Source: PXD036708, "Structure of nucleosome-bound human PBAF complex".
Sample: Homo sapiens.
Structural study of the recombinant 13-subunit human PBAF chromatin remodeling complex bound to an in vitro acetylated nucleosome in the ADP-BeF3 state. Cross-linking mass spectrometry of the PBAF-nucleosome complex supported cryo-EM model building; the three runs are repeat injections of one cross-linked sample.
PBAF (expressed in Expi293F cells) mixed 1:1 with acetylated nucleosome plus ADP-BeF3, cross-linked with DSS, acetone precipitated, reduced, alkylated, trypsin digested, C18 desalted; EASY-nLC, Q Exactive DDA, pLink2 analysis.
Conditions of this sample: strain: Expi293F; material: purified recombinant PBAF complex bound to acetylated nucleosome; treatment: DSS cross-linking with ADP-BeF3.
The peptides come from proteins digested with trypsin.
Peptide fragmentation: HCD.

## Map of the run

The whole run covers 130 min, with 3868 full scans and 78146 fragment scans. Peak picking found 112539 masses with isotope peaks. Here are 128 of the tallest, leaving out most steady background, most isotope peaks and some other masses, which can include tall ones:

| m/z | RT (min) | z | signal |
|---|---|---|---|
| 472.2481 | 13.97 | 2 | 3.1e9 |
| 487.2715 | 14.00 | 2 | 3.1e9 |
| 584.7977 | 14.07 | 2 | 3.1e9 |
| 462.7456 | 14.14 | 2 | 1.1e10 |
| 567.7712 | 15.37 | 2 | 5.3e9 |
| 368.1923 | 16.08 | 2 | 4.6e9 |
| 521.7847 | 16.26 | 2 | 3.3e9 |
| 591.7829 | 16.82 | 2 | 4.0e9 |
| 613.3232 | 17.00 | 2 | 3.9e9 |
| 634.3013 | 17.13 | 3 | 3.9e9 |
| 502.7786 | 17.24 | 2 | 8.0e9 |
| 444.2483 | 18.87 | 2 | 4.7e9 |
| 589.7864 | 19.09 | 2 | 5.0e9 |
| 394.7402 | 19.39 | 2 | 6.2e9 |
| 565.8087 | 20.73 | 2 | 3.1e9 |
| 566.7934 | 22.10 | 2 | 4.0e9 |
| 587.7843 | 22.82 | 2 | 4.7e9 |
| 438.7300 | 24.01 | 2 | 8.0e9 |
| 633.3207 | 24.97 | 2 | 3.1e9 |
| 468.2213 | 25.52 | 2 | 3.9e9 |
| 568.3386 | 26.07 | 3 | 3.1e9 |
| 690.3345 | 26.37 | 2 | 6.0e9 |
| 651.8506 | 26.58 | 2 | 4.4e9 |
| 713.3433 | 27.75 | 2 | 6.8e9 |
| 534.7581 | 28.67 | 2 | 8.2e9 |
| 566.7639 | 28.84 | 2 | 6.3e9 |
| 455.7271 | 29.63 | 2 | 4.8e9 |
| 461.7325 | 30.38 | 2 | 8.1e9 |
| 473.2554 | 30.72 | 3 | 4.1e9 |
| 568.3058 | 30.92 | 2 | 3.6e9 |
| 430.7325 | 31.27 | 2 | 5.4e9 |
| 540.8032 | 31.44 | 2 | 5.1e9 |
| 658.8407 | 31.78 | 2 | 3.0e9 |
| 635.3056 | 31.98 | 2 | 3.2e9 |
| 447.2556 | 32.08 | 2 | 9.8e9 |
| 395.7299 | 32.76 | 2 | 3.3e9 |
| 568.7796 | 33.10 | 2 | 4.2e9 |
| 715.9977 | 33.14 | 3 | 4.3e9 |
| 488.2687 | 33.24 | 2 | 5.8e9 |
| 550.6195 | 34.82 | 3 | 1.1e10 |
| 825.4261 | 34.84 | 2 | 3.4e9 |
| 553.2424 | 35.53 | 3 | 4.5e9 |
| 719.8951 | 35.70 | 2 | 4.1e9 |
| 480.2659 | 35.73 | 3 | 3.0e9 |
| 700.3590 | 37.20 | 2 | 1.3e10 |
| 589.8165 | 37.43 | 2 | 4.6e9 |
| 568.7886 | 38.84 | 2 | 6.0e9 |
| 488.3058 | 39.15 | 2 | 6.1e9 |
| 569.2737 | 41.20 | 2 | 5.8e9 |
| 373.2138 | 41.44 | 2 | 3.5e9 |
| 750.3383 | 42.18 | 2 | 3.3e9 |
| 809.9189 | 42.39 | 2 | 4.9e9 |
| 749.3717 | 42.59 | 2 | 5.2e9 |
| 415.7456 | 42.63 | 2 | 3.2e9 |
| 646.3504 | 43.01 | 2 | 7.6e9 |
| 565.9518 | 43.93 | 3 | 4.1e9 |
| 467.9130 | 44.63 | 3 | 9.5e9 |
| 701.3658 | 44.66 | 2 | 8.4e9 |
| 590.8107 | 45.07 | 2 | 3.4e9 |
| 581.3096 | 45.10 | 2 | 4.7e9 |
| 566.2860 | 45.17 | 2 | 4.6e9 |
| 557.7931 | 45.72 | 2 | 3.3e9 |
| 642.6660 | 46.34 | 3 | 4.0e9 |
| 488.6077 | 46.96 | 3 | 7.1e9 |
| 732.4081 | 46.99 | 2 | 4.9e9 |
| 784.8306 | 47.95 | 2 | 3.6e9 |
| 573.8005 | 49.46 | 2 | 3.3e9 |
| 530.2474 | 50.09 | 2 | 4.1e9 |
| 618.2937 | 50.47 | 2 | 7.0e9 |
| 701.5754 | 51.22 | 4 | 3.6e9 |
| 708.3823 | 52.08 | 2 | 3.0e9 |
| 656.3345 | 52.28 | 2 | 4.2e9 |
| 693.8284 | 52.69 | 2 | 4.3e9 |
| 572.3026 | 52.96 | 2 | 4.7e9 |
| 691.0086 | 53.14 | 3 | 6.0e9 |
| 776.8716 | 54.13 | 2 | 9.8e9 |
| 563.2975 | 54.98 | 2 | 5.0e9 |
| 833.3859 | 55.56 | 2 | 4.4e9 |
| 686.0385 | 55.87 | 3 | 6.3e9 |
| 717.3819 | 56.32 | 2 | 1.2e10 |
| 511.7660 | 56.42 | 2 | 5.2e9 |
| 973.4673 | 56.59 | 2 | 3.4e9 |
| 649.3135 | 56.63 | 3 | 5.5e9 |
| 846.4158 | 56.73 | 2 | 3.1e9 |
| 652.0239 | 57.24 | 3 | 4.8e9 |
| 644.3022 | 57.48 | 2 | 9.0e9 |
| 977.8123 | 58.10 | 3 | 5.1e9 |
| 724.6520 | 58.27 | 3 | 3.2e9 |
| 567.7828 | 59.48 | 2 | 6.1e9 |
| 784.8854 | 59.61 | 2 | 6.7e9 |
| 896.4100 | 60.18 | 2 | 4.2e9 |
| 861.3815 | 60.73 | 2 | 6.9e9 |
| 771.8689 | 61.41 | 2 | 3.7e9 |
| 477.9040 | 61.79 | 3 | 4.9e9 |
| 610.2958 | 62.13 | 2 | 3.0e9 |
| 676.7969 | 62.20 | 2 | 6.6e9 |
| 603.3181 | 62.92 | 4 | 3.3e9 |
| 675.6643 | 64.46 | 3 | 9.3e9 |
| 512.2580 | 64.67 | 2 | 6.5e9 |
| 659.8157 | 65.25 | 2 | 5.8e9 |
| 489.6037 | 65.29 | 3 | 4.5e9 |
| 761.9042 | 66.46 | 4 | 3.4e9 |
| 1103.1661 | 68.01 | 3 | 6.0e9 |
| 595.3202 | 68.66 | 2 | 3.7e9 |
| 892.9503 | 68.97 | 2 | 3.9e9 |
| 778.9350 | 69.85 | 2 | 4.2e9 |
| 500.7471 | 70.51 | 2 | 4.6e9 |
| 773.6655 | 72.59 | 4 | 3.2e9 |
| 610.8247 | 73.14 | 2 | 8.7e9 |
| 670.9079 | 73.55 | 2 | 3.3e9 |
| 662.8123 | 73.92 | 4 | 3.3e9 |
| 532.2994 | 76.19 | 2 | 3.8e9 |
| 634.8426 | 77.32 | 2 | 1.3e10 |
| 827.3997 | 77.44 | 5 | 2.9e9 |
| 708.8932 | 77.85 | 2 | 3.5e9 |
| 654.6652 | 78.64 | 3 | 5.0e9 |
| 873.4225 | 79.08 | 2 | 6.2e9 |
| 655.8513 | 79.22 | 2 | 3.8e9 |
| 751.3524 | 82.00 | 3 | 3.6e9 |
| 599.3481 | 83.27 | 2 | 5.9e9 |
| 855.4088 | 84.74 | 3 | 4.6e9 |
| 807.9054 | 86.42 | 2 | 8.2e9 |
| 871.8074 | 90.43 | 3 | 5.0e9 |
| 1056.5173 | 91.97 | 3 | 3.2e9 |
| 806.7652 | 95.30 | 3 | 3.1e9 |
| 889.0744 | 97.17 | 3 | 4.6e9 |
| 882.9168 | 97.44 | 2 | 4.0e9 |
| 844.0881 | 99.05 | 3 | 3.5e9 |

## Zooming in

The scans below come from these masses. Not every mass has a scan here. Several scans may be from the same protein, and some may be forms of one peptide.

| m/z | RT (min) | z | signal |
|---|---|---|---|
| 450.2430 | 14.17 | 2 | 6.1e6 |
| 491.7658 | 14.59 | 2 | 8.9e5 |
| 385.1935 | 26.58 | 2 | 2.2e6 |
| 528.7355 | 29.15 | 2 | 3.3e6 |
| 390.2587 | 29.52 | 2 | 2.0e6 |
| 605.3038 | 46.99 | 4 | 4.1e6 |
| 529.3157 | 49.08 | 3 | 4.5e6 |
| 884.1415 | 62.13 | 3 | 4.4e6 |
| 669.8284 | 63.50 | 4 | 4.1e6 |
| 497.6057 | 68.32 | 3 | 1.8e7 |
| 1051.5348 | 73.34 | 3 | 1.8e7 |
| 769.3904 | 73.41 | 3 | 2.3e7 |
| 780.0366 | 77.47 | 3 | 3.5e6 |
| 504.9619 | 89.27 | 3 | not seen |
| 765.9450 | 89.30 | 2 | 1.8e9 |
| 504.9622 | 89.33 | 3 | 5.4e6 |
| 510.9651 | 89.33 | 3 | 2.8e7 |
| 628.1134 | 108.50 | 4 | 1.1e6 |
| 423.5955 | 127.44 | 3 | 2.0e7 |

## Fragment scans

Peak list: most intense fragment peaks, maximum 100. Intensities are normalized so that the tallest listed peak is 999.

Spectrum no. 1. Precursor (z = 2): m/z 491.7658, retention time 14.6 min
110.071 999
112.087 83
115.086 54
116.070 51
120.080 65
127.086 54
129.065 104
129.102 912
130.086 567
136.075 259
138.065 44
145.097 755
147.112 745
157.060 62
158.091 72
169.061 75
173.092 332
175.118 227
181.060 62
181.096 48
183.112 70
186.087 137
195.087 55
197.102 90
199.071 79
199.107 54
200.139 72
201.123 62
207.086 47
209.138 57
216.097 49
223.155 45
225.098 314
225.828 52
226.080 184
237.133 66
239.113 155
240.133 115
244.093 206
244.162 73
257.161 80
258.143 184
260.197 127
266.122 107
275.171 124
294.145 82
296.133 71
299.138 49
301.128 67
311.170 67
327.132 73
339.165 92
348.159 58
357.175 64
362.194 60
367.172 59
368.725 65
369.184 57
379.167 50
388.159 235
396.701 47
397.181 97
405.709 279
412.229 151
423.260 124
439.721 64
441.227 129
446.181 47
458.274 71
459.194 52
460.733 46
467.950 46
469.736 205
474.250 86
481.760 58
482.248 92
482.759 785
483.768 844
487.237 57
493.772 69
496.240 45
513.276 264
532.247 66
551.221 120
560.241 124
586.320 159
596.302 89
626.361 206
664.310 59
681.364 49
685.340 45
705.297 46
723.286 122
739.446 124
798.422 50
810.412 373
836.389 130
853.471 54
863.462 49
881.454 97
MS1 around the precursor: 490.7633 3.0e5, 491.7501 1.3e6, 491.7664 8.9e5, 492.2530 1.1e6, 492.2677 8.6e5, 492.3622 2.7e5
Explained peaks: 110.071 is imm. H, 129.102 is y1-H2O, 482.759 is parent-H2O^2, 147.112 is y1, 130.086 is y1-NH3, 513.276 is y4, 244.093 is b2, 626.361 is y5, 226.080 is b2-H2O, 258.143 is y2-NH3, 412.229 is y3, 739.446 is y6, 275.171 is y2, 339.165 is b3-H2O, 257.161 is y2-H2O, 357.175 is b3, 367.172 is internal-THQ, 216.097 is a2
Possible sequences:
- ENLLTHQK [50%]
- ENLITHQK [50%]
These differ only by I and L, which have the same mass.
Source protein: Zinc finger protein OZF (ZNF146, Q15072) (or a close relative)

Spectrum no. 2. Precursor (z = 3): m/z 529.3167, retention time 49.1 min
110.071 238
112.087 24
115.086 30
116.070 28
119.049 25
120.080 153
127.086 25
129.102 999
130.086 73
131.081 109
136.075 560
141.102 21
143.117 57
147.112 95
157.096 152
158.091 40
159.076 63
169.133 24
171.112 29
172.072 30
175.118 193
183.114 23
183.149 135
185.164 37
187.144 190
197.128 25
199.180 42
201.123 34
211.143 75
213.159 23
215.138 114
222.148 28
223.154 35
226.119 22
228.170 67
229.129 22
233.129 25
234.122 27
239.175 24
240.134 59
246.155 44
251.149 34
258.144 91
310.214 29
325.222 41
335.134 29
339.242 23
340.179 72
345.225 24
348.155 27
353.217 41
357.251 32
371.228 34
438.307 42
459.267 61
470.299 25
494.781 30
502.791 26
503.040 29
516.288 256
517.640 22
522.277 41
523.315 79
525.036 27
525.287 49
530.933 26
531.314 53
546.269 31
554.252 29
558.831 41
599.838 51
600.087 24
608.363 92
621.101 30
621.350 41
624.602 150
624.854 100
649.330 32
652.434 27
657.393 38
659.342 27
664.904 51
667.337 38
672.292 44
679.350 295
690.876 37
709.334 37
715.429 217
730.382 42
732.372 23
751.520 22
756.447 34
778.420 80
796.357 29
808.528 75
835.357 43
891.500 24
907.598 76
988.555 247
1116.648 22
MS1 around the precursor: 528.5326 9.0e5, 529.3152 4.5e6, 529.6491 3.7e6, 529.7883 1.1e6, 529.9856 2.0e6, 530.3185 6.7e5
Explained peaks: 129.102 is a2, 136.075 is imm. Y, 679.350 is y6, 516.288 is y5, 988.555 is y9, 715.429 is y13^2, 175.118 is y1, 187.144 is internal-TI-CO, 157.096 is b2, 183.149 is internal-PI-CO, 215.138 is internal-TI, 608.363 is y11^2, 258.144 is b3, 778.420 is y7, 523.315 is parent-H2O^3, 907.598 is b9, 211.143 is internal-PI, 808.528 is b8, 340.179 is y6^2, 228.170 is internal-VK, 459.267 is y4, 240.134 is b3-H2O, 143.117 is internal-VA-CO, 664.904 is y12^2, 246.155 is y2, 438.307 is internal-IVKP, 325.222 is internal-VKP, 558.831 is y10^2, 353.217 is b4-H2O, 158.091 is y1-NH3, 185.164 is internal-IV-CO, 756.447 is y14-NH3^2, 201.123 is internal-VT, 371.228 is b4, 494.781 is y9^2, 172.072 is internal-GN, 310.214 is internal-PIV, 171.112 is internal-VA, 335.134 is internal-YGN, 470.299 is b5, 197.128 is internal-TI-H2O, 112.087 is imm. R-NH3, 891.500 is y8, 345.225 is y3, 213.159 is internal-IV, 229.129 is y2-NH3, 1116.648 is y10
Possible sequences:
- GVTIVKPIVYGNVAR [99%]
Source protein: YEATS domain-containing protein 4 (YEATS4, O95619)

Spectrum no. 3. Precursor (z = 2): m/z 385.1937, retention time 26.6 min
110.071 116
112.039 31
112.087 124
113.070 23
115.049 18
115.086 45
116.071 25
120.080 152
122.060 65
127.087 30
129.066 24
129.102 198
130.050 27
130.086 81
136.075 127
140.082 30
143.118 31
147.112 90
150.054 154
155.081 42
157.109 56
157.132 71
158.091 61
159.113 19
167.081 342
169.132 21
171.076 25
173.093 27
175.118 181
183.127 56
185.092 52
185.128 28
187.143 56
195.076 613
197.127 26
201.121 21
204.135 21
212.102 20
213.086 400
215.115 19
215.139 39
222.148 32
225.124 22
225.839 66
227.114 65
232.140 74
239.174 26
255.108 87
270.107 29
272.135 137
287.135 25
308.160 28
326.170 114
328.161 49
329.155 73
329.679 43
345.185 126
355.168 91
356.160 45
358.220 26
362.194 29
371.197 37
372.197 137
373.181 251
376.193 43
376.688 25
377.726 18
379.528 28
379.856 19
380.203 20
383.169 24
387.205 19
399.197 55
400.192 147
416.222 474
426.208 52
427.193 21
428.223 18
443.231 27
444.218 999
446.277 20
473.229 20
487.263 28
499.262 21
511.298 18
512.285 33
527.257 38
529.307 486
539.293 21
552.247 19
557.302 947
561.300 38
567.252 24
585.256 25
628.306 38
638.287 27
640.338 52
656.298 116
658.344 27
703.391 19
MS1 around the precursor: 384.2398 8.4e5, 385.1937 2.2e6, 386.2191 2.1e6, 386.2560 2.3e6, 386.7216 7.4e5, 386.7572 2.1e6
Explained peaks: 110.071 is imm. H, 227.114 is y2, 399.197 is y4, 640.338 is y6, 328.161 is y3, 376.193 is parent-H2O^2, 215.139 is a2, 527.257 is y5, 371.197 is b3, 376.688 is parent-NH3^2, 225.124 is b2-H2O
Possible sequences:
- ELQATHA [60%]
Source protein: Protein fantom (RPGRIP1L, Q68CZ1), if the peptide is right

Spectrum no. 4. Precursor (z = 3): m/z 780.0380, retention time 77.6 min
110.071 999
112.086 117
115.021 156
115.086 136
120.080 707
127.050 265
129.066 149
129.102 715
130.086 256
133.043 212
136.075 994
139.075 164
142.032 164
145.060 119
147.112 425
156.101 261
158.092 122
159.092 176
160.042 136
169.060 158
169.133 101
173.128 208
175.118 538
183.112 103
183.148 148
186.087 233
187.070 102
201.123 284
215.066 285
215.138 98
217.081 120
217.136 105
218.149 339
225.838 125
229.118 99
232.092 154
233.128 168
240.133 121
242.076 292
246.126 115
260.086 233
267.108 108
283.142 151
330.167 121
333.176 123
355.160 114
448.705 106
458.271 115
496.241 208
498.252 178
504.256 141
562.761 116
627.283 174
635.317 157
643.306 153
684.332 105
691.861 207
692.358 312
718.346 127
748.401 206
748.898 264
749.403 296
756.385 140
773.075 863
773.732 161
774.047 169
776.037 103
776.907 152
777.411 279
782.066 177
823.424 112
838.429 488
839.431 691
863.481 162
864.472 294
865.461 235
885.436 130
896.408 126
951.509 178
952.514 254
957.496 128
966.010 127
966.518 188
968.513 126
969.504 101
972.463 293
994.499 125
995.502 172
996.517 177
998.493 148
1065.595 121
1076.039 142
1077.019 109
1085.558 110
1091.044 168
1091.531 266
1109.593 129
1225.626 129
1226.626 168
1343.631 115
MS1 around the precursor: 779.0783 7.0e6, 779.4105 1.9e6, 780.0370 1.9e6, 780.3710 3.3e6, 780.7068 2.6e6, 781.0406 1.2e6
Explained peaks: 110.071 is imm. H, 136.075 is imm. Y, 129.102 is y1-H2O, 120.080 is imm. F, 147.112 is y1, 218.149 is y2, 972.463 is y8, 242.076 is b2-H2O, 201.123 is y2-NH3, 130.086 is y1-NH3, 260.086 is b2, 496.241 is y4, 627.283 is b10^2, 232.092 is a2, 643.306 is y5, 756.385 is y6, 885.436 is y7, 896.408 is b7, 333.176 is y3, 330.167 is internal-SIE, 145.060 is a1, 562.761 is b9^2, 1343.631 is y11, 355.160 is b3-H2O, 448.705 is b7^2
Possible sequences:
- [Carbamidomethyl]-DSIEKEHVEEISELFYDAK [65%]
- D[Carbamidomethyl]SIEKEHVEEISELFYDAK [5%]
These differ only in where the modification sits.
Source protein: RuvB-like 1 (RUVBL1, Q9Y265), if the peptide is right

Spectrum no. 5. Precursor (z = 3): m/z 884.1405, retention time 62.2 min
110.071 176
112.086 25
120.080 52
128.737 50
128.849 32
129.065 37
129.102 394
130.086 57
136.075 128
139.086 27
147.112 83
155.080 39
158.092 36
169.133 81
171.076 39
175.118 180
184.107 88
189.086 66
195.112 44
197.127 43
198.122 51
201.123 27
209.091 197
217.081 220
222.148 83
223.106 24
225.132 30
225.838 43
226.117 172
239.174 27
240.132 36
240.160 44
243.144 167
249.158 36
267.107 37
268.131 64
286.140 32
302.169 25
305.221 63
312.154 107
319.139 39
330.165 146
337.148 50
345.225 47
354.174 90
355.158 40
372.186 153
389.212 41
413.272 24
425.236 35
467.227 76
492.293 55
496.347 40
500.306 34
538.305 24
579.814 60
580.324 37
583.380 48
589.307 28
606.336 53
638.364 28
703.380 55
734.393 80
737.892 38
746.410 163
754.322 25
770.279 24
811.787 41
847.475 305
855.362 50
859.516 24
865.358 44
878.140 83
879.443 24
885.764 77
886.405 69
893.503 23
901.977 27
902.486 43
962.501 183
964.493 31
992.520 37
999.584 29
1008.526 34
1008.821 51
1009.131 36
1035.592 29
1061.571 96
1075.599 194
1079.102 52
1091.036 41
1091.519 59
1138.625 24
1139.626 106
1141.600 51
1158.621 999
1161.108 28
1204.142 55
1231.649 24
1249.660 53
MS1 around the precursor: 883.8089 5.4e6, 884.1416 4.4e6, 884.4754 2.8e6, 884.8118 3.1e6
Explained peaks: none made
Possible sequences: no peptide assigned

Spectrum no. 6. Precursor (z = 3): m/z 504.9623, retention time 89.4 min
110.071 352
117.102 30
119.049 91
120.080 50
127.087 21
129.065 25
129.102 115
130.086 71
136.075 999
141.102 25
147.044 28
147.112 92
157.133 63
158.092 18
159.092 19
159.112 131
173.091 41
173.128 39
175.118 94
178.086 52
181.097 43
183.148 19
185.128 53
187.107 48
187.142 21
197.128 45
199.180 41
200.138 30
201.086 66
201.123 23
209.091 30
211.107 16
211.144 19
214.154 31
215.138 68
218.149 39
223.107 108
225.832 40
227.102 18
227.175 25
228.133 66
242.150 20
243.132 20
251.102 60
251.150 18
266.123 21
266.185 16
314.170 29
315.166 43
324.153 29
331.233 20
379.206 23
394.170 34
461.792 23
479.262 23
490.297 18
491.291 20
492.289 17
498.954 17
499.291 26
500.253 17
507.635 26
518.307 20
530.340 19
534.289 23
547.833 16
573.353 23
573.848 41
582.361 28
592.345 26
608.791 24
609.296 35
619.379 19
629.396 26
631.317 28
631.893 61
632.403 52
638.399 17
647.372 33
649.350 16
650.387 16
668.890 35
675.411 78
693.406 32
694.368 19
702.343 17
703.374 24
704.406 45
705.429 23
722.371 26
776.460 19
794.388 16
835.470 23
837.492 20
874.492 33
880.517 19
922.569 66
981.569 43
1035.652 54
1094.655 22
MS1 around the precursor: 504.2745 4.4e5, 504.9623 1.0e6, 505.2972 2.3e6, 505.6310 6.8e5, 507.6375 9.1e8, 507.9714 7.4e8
Explained peaks: 136.075 is imm. Y, 129.102 is y1-H2O, 223.107 is a2, 147.112 is y1, 675.411 is y13^2, 130.086 is y1-NH3, 922.569 is y9, 631.893 is y12^2, 251.102 is b2, 1035.652 is y10, 315.166 is internal-SVQ, 573.848 is y11-NH3^2, 218.149 is y2, 200.138 is y2-H2O, 582.361 is y11^2, 629.396 is y6, 499.291 is parent-NH3^3, 201.123 is y2-NH3, 461.792 is y9^2, 573.353 is y11-H2O^2, 331.233 is y3
Possible sequences:
- YSVQLLT[Dehydrated]PANLLAK [85%]
Source protein: RuvB-like 1 (RUVBL1, Q9Y265)

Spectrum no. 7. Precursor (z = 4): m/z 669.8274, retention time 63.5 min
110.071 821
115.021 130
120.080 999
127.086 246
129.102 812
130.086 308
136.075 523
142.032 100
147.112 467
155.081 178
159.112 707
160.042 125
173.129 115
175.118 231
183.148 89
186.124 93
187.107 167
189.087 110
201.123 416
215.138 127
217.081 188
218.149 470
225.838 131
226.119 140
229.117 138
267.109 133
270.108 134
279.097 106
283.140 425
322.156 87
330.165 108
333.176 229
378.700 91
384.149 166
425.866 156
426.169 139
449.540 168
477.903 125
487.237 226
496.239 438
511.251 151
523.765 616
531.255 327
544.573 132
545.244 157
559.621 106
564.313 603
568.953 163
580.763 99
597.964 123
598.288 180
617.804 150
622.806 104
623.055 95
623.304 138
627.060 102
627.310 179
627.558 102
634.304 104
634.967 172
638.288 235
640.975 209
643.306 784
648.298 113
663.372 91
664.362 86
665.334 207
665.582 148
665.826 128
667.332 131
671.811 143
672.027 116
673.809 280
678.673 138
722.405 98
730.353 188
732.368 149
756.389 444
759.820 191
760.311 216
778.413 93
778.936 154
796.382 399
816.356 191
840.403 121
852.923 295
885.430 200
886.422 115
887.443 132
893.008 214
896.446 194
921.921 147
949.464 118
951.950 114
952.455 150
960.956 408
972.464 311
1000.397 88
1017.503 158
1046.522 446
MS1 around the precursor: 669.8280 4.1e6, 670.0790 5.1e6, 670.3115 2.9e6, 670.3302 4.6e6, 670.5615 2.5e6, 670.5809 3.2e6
Explained peaks: 120.080 is imm. F, 110.071 is imm. H, 129.102 is y1-H2O, 643.306 is y5, 136.075 is imm. Y, 218.149 is y2, 147.112 is y1, 756.389 is y6, 496.239 is y4, 283.140 is internal-N[Ammonia-loss]GK, 201.123 is y2-NH3, 960.956 is b17^2, 796.382 is b14^2, 531.255 is b14^3, 972.464 is y8, 130.086 is y1-NH3, 852.923 is b15^2, 333.176 is y3, 640.975 is b17^3, 885.430 is y7, 896.446 is b16^2, 217.081 is internal-SE, 568.953 is b15^3, 1017.503 is b18^2, 511.251 is b5, 617.804 is b11^2, 952.455 is b17-NH3^2, 229.117 is internal-VE, 678.673 is b18^3, 267.109 is internal-EH, 887.443 is b16-H2O^2, 667.332 is b12^2, 597.964 is b16^3, 840.403 is b8, 951.950 is b17-H2O^2, 189.087 is internal-SE-CO, 330.165 is internal-SIE, 279.097 is internal-YD, 186.124 is internal-GK, 378.700 is y6^2, 322.156 is y5^2
Possible sequences:
- IN[Ammonia-loss]GKDSIEKEHVEEISELFYDAK [70%]
Source protein: RuvB-like 1 (RUVBL1, Q9Y265), if the peptide is right

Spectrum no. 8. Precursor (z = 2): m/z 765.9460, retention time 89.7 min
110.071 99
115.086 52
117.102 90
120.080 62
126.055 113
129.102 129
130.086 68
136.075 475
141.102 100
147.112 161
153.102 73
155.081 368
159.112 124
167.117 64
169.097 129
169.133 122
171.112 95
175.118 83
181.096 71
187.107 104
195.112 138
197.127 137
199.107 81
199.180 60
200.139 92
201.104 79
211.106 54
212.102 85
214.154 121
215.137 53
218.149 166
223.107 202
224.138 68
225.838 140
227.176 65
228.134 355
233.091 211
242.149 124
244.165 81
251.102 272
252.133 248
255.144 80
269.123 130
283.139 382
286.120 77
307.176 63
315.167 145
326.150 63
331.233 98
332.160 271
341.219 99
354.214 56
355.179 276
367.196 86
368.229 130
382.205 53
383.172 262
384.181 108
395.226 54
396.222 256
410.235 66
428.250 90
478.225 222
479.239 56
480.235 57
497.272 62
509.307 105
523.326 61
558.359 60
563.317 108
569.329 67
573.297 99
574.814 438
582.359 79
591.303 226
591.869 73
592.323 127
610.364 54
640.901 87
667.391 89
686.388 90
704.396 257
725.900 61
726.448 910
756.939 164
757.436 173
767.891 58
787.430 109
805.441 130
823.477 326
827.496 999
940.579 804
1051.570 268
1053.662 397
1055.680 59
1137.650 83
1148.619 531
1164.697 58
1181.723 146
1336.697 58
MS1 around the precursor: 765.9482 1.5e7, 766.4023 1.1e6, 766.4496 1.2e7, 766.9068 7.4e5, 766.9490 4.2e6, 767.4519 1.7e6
Against scan 6, this peptide measures about 18.01 Da heavier. Shared peaks include that scan's b2, y1, y2 and y3. Moved by the same mass, divided by the ion's charge: that scan's y9 to 940.579, y10 to 1053.662, y12^2 to 640.901.
Explained peaks: 827.496 is y8, 726.448 is y7, 940.579 is y9, 136.075 is imm. Y, 1053.662 is y10, 283.139 is internal-PAN, 228.134 is internal-VQ, 251.102 is b2, 332.160 is b3-H2O, 704.396 is b6, 396.222 is internal-PANL, 478.225 is b4, 233.091 is b2-H2O, 223.107 is a2, 757.436 is parent-NH3^2, 218.149 is y2, 756.939 is parent-H2O^2, 147.112 is y1, 1181.723 is y11, 315.167 is internal-SVQ, 197.127 is internal-LT-H2O, 805.441 is b7, 169.097 is internal-PA, 129.102 is y1-H2O, 159.112 is internal-SV-CO, 242.149 is internal-QL, 214.154 is internal-QL-CO, 787.430 is b7-H2O, 509.307 is internal-PANLL, 187.107 is internal-SV, 141.102 is internal-PA-CO, 341.219 is internal-VQL, 573.297 is b5-H2O, 331.233 is y3, 171.112 is internal-TP-CO, 200.139 is y2-H2O, 686.388 is b6-H2O, 428.250 is internal-SVQL, 640.901 is y12^2, 199.107 is internal-TP, 582.359 is y11-H2O^2, 181.096 is internal-TP-H2O, 130.086 is y1-NH3, 227.176 is internal-LL, 199.180 is internal-LL-CO, 558.359 is y5, 1164.697 is y11-NH3, 215.137 is internal-LT
Possible sequences:
- YSVQLLTPANLLAK [99%]
Source protein: RuvB-like 1 (RUVBL1, Q9Y265)

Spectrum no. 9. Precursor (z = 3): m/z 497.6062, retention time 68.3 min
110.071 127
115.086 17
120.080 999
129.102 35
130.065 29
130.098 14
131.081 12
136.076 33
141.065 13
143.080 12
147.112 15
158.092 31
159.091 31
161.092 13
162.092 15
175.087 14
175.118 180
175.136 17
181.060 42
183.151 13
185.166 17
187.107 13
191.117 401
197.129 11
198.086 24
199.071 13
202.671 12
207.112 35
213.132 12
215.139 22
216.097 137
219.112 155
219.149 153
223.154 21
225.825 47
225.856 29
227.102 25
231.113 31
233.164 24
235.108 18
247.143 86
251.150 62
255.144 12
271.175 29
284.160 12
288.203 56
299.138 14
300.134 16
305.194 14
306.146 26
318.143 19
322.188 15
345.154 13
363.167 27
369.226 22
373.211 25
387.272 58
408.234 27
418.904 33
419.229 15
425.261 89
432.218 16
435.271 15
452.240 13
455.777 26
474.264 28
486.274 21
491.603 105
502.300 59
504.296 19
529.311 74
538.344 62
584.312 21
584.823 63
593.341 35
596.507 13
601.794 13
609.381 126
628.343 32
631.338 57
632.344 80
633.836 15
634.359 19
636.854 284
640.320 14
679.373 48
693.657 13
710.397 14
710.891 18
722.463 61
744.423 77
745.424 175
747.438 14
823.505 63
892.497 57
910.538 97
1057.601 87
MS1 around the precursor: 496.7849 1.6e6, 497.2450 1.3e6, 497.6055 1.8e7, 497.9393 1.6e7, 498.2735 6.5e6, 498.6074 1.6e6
Explained peaks: 120.080 is imm. F, 191.117 is a2, 636.854 is y11^2, 175.118 is y1, 219.112 is b2, 216.097 is internal-SQ, 110.071 is imm. H, 609.381 is y5, 491.603 is parent-H2O^3, 910.538 is y8, 425.261 is y3, 1057.601 is y9, 529.311 is y9^2, 823.505 is y7, 584.823 is y10-NH3^2, 538.344 is y4, 251.150 is internal-LH, 722.463 is y6, 288.203 is y2, 207.112 is internal-FS-CO, 593.341 is y10^2, 628.343 is y11-NH3^2, 158.092 is y1-NH3, 271.175 is y2-NH3, 363.167 is internal-FSQ, 408.234 is y3-NH3, 455.777 is y8^2, 306.146 is b3, 198.086 is internal-SQ-H2O, 215.139 is internal-TL, 223.154 is internal-LH-CO, 235.108 is internal-FS, 322.188 is internal-ALH, 435.271 is internal-LALH, 710.397 is y12^2, 305.194 is y5^2, 345.154 is internal-FSQ-H2O, 213.132 is y3^2, 197.129 is internal-TL-H2O
Possible sequences:
- AFSQFSTLALHLR [99%]
Source protein: Zinc finger protein OZF (ZNF146, Q15072)

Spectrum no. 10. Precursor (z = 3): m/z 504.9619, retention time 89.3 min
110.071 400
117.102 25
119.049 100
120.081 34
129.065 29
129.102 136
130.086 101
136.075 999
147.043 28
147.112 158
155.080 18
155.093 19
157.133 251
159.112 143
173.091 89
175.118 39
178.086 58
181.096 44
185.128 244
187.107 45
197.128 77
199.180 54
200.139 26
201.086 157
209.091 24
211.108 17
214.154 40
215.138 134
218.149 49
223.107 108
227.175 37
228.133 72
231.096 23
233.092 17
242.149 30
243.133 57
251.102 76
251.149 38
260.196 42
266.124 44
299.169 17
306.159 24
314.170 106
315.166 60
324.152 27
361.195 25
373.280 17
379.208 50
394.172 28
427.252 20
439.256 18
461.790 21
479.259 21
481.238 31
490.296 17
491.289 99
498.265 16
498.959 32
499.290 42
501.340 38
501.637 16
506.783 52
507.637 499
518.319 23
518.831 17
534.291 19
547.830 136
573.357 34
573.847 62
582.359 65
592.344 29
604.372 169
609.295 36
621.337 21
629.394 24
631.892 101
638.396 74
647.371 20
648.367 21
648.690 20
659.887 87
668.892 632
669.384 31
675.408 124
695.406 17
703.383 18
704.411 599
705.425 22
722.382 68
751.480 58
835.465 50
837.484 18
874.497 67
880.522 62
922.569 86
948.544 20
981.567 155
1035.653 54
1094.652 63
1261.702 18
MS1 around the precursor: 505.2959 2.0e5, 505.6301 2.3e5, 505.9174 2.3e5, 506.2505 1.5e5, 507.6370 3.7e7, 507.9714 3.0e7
Same precursor as scan 6 and at about the same time. The peaks in common include scan 6's y2, y6, y9, y9^2, y10, y11^2, y12^2 and y13^2.
Explained peaks: 136.075 is imm. Y, 147.112 is y1, 129.102 is y1-H2O, 675.408 is y13^2, 223.107 is a2, 130.086 is y1-NH3, 631.892 is y12^2, 922.569 is y9, 251.102 is b2, 582.359 is y11^2, 573.847 is y11-NH3^2, 315.166 is internal-SVQ, 1035.653 is y10, 218.149 is y2, 499.290 is parent-NH3^3, 573.357 is y11-H2O^2, 498.959 is parent-H2O^3, 200.139 is y2-H2O, 629.394 is y6, 461.790 is y9^2, 233.092 is b2-H2O, 299.169 is internal-ANL
Possible sequences:
- YSVQLLT[Dehydrated]PANLLAK [70%]
Source protein: RuvB-like 1 (RUVBL1, Q9Y265), if the peptide is right

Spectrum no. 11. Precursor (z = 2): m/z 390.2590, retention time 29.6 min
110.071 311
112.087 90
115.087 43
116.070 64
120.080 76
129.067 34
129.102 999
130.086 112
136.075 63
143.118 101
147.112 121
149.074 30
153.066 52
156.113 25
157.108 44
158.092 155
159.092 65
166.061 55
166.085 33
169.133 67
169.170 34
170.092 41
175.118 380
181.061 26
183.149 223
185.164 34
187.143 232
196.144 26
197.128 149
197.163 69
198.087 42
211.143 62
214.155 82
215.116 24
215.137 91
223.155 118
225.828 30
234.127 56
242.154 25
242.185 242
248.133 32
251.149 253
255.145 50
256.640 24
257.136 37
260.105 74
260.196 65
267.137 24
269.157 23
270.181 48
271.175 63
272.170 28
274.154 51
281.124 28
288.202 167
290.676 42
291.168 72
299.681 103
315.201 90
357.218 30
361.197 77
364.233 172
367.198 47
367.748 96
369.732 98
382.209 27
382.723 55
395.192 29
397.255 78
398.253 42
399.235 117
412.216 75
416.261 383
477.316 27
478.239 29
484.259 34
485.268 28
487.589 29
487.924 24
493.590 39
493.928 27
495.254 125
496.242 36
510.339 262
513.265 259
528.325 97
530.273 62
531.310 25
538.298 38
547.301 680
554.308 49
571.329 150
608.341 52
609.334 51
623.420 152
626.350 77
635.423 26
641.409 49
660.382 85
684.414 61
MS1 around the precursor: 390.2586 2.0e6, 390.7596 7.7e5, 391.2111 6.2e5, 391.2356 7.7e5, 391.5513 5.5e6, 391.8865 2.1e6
Explained peaks: none made
Possible sequences: unidentified

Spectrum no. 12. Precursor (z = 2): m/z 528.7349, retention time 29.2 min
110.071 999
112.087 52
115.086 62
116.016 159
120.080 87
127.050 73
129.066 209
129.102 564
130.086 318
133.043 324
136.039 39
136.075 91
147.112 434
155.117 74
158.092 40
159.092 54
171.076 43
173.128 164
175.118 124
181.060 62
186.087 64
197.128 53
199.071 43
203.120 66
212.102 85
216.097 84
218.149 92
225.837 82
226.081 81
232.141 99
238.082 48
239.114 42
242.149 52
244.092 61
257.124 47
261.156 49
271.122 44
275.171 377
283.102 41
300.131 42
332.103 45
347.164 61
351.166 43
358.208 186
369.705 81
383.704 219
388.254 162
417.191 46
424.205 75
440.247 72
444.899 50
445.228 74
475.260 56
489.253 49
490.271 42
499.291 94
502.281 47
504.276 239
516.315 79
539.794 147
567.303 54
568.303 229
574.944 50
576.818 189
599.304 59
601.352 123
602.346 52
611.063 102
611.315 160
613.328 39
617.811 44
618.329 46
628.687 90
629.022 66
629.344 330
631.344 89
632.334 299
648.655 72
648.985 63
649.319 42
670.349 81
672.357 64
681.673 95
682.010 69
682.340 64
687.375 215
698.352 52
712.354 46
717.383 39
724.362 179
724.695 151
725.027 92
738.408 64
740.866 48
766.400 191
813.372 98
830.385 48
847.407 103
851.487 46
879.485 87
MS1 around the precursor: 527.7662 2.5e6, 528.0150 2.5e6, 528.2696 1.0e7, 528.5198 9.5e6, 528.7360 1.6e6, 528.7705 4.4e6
Explained peaks: 129.102 is y1-H2O, 147.112 is y1, 130.086 is y1-NH3, 813.372 is y7, 136.075 is imm. Y, 216.097 is a2, 226.081 is b2-H2O, 244.092 is b2, 698.352 is y6
Possible sequences:
- NEDMSAYVK [70%]
Source protein: YEATS domain-containing protein 4 (YEATS4, O95619), if the peptide is right

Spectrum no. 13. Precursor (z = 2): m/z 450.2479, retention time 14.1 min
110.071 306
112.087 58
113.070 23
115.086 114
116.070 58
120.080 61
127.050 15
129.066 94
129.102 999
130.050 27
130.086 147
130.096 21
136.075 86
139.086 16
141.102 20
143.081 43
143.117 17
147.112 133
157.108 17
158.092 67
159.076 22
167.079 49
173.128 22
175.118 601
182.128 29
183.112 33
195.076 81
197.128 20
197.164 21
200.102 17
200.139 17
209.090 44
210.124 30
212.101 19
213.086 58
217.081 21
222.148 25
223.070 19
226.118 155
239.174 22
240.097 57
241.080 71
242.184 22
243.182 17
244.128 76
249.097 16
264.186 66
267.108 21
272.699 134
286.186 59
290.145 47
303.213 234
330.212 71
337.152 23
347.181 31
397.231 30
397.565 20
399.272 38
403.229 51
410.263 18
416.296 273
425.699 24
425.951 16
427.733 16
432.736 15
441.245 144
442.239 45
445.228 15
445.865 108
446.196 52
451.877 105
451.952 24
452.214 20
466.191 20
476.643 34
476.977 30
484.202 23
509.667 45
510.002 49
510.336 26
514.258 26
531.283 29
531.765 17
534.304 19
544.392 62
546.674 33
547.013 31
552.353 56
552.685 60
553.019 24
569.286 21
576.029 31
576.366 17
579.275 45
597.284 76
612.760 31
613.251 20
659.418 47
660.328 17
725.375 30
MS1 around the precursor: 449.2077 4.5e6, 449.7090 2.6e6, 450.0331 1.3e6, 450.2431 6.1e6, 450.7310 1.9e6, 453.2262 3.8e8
Explained peaks: 175.118 is y1, 416.296 is y3, 303.213 is y2, 441.245 is parent-H2O^2, 272.699 is y4^2, 597.284 is b5, 330.212 is y5^2, 241.080 is b2, 158.092 is y1-NH3, 264.186 is y4-NH3^2, 544.392 is y4, 286.186 is y2-NH3, 213.086 is a2, 112.087 is imm. R-NH3, 659.418 is y5, 579.275 is b5-H2O, 399.272 is y3-NH3, 725.375 is b6, 484.202 is b4, 466.191 is b4-H2O, 223.070 is b2-H2O, 157.108 is y1-H2O
Possible sequences:
- [Gln->pyro-Glu]-QEDKIKR [98%]
Source protein: Protein fantom (RPGRIP1L, Q68CZ1)

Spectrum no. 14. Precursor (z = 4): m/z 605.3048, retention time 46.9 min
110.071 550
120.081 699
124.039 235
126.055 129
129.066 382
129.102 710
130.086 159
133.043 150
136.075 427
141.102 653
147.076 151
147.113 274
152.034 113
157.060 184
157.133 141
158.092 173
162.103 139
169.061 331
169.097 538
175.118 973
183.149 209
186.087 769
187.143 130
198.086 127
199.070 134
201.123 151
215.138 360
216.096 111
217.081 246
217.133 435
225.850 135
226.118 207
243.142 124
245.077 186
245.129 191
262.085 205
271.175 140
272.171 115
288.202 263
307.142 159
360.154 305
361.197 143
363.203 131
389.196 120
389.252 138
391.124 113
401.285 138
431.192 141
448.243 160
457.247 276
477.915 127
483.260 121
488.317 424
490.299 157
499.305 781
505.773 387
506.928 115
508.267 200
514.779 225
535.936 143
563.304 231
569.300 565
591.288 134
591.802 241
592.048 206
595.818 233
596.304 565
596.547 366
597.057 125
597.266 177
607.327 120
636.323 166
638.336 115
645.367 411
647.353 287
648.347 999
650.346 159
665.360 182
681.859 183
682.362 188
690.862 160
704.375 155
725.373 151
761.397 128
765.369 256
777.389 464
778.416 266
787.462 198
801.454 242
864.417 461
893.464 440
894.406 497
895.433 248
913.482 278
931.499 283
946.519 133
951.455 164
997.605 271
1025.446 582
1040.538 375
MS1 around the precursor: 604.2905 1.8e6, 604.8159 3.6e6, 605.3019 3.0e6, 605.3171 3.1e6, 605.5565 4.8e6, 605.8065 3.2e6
Explained peaks: 648.347 is y5, 175.118 is y1, 110.071 is imm. H, 777.389 is y6, 864.417 is y7, 488.317 is y4, 505.773 is b9-H2O^2, 215.138 is a2, 647.353 is b12^2, 931.499 is b8, 913.482 is b8-H2O, 457.247 is b8-H2O^2, 288.202 is y2, 563.304 is b10^2, 514.779 is b9^2, 682.362 is b13-H2O^2 iso1, 681.859 is b13-H2O^2, 158.092 is y1-NH3, 951.455 is y8, 690.862 is b13^2, 725.373 is b14-H2O^2, 133.043 is imm. C(cam), 271.175 is y2-NH3, 401.285 is y3, 363.203 is internal-PPPA, 389.196 is y6^2, 638.336 is b12-H2O^2
Possible sequences:
- ELLTHHLSPPPASSSSEC[Carbamidomethyl]SLIR [99%]
Source protein: General transcription factor IIH subunit 2-like protein (GTF2H2C, Q6P1K8)

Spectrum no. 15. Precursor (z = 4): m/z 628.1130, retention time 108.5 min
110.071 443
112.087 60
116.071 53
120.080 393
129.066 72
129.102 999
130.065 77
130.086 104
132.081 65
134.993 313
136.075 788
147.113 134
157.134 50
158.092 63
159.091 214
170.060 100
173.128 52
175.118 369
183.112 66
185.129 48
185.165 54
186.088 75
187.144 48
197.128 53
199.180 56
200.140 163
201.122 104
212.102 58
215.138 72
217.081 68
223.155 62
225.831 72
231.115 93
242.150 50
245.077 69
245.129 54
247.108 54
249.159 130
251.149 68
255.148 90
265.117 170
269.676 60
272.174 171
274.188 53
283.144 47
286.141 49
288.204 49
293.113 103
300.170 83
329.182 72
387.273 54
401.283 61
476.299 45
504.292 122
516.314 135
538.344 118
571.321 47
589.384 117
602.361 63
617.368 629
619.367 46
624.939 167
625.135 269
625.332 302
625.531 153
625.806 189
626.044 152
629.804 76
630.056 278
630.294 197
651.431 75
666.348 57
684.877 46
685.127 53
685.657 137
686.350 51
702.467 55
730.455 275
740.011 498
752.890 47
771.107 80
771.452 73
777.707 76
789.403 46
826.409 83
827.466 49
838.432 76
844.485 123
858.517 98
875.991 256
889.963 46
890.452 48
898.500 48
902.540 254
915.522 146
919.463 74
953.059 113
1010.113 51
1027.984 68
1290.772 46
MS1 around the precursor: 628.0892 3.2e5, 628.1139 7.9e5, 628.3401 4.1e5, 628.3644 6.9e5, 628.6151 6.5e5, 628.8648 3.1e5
Explained peaks: 136.075 is imm. Y, 110.071 is imm. H, 120.080 is imm. F, 175.118 is y1, 902.540 is y15^2, 200.140 is b2, 538.344 is y4, 953.059 is y16^2, 651.431 is y5, 329.182 is b3, 183.112 is b2-NH3, 158.092 is y1-NH3, 401.283 is y3, 112.087 is imm. R-NH3, 269.676 is y4^2, 288.204 is y2, 1290.772 is y11
Possible sequences:
- AKEYITPFIRPVMQALLHIIR [99%]
Source protein: Importin-7 (IPO7, O95373)

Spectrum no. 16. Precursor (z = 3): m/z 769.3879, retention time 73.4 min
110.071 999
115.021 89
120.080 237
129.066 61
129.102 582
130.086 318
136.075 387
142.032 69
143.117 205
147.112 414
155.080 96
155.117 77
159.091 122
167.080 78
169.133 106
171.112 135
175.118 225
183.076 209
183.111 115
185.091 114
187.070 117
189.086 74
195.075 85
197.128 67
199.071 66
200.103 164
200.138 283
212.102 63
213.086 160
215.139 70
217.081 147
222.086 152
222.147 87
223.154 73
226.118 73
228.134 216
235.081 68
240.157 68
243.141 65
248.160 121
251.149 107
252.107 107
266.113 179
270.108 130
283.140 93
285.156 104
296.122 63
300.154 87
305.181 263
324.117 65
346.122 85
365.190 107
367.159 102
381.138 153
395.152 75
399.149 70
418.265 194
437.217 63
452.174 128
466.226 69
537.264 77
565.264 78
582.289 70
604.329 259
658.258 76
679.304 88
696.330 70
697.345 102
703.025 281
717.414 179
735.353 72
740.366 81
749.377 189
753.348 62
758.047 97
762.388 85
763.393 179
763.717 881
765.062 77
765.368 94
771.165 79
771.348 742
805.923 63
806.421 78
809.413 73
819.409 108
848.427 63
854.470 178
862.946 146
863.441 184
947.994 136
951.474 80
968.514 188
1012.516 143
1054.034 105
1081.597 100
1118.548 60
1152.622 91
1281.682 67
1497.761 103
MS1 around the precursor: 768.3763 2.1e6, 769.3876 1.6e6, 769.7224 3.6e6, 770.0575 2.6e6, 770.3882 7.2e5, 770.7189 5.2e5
Explained peaks: 110.071 is imm. H, 763.717 is parent-NH3^3, 129.102 is y1-H2O, 147.112 is y1, 130.086 is y1-NH3, 200.138 is internal-IN-CO, 703.025 is y20^3, 305.181 is y3, 604.329 is y6, 228.134 is internal-IN, 183.076 is b2-NH3, 143.117 is internal-GI-CO, 418.265 is y4, 749.377 is y14^2, 968.514 is y9, 863.441 is y16^2 iso1, 717.414 is y7, 266.113 is b3-NH3, 763.393 is parent-H2O^3, 854.470 is y8, 200.103 is b2, 213.086 is internal-T[Dehydrated]E, 217.081 is internal-SE, 862.946 is y16^2, 1012.516 is y19^2, 947.994 is y18^2, 171.112 is internal-GI, 270.108 is internal-T[Dehydrated]EG, 452.174 is b5-NH3, 248.160 is y2, 187.070 is internal-EG, 185.091 is internal-T[Dehydrated]E-CO, 251.149 is internal-HL, 252.107 is internal-NH, 365.190 is internal-LNH, 1054.034 is y20^2, 285.156 is internal-GIN, 1497.761 is y14, 697.345 is y13-NH3^2, 1081.597 is y10, 283.140 is b3, 679.304 is b7-NH3, 300.154 is internal-EGI, 346.122 is internal-SEE, 195.075 is internal-T[Dehydrated]E-H2O, 565.264 is b6-NH3, 806.421 is y15^2 iso1, 395.152 is b4-NH3, 189.086 is internal-SE-CO, 223.154 is internal-HL-CO, 809.413 is b8, 582.289 is b6, 696.330 is b7, 1281.682 is y12, 199.071 is internal-SE-H2O, 212.102 is internal-QT[Dehydrated], 805.923 is y15^2
Possible sequences:
- AQT[Dehydrated]EGINISEEALNHLGEIGTK [85%]
Source protein: RuvB-like 1 (RUVBL1, Q9Y265)

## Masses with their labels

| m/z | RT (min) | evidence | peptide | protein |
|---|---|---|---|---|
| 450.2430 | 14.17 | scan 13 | [Gln->pyro-Glu]-QEDKIKR | RPGRIP1L |
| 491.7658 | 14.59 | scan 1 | ENLLTHQK (I or L uncertain) | ZNF146 (or a close relative) |
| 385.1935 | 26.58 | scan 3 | ELQATHA (uncertain) | RPGRIP1L, if the peptide is right |
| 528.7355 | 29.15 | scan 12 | NEDMSAYVK (uncertain) | YEATS4, if the peptide is right |
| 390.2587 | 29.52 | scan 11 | no label | - |
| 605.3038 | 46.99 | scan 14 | ELLTHHLSPPPASSSSEC[Carbamidomethyl]SLIR | GTF2H2C |
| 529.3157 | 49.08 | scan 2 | GVTIVKPIVYGNVAR | YEATS4 |
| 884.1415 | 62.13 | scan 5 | no label | - |
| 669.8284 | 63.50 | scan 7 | IN[Ammonia-loss]GKDSIEKEHVEEISELFYDAK (uncertain) | RUVBL1, if the peptide is right |
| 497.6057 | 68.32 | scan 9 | AFSQFSTLALHLR | ZNF146 |
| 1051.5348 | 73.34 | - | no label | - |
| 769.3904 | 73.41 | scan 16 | AQT[Dehydrated]EGINISEEALNHLGEIGTK | RUVBL1 |
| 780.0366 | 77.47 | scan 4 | [Carbamidomethyl]-DSIEKEHVEEISELFYDAK (uncertain) | RUVBL1, if the peptide is right |
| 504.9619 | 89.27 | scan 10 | YSVQLLT[Dehydrated]PANLLAK (uncertain) | RUVBL1, if the peptide is right |
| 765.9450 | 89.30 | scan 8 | YSVQLLTPANLLAK | RUVBL1 |
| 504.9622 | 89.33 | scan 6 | YSVQLLT[Dehydrated]PANLLAK | RUVBL1 |
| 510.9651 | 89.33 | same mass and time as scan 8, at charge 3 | YSVQLLTPANLLAK | RUVBL1 |
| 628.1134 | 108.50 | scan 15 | AKEYITPFIRPVMQALLHIIR | IPO7 |
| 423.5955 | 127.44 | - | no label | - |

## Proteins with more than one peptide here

- Scans 1 and 9: 2 peptides of Zinc finger protein OZF (ZNF146, Q15072). These scans cover residues 85-92 and 248-260 of its 292 residues. 1 of the peptides could also come from a close relative.
- Scans 6, 8 and 16: 2 peptides of RuvB-like 1 (RUVBL1, Q9Y265). These scans cover residues 379-400 and 405-418 of its 456 residues. Scans 4, 7 and 10 may belong here too.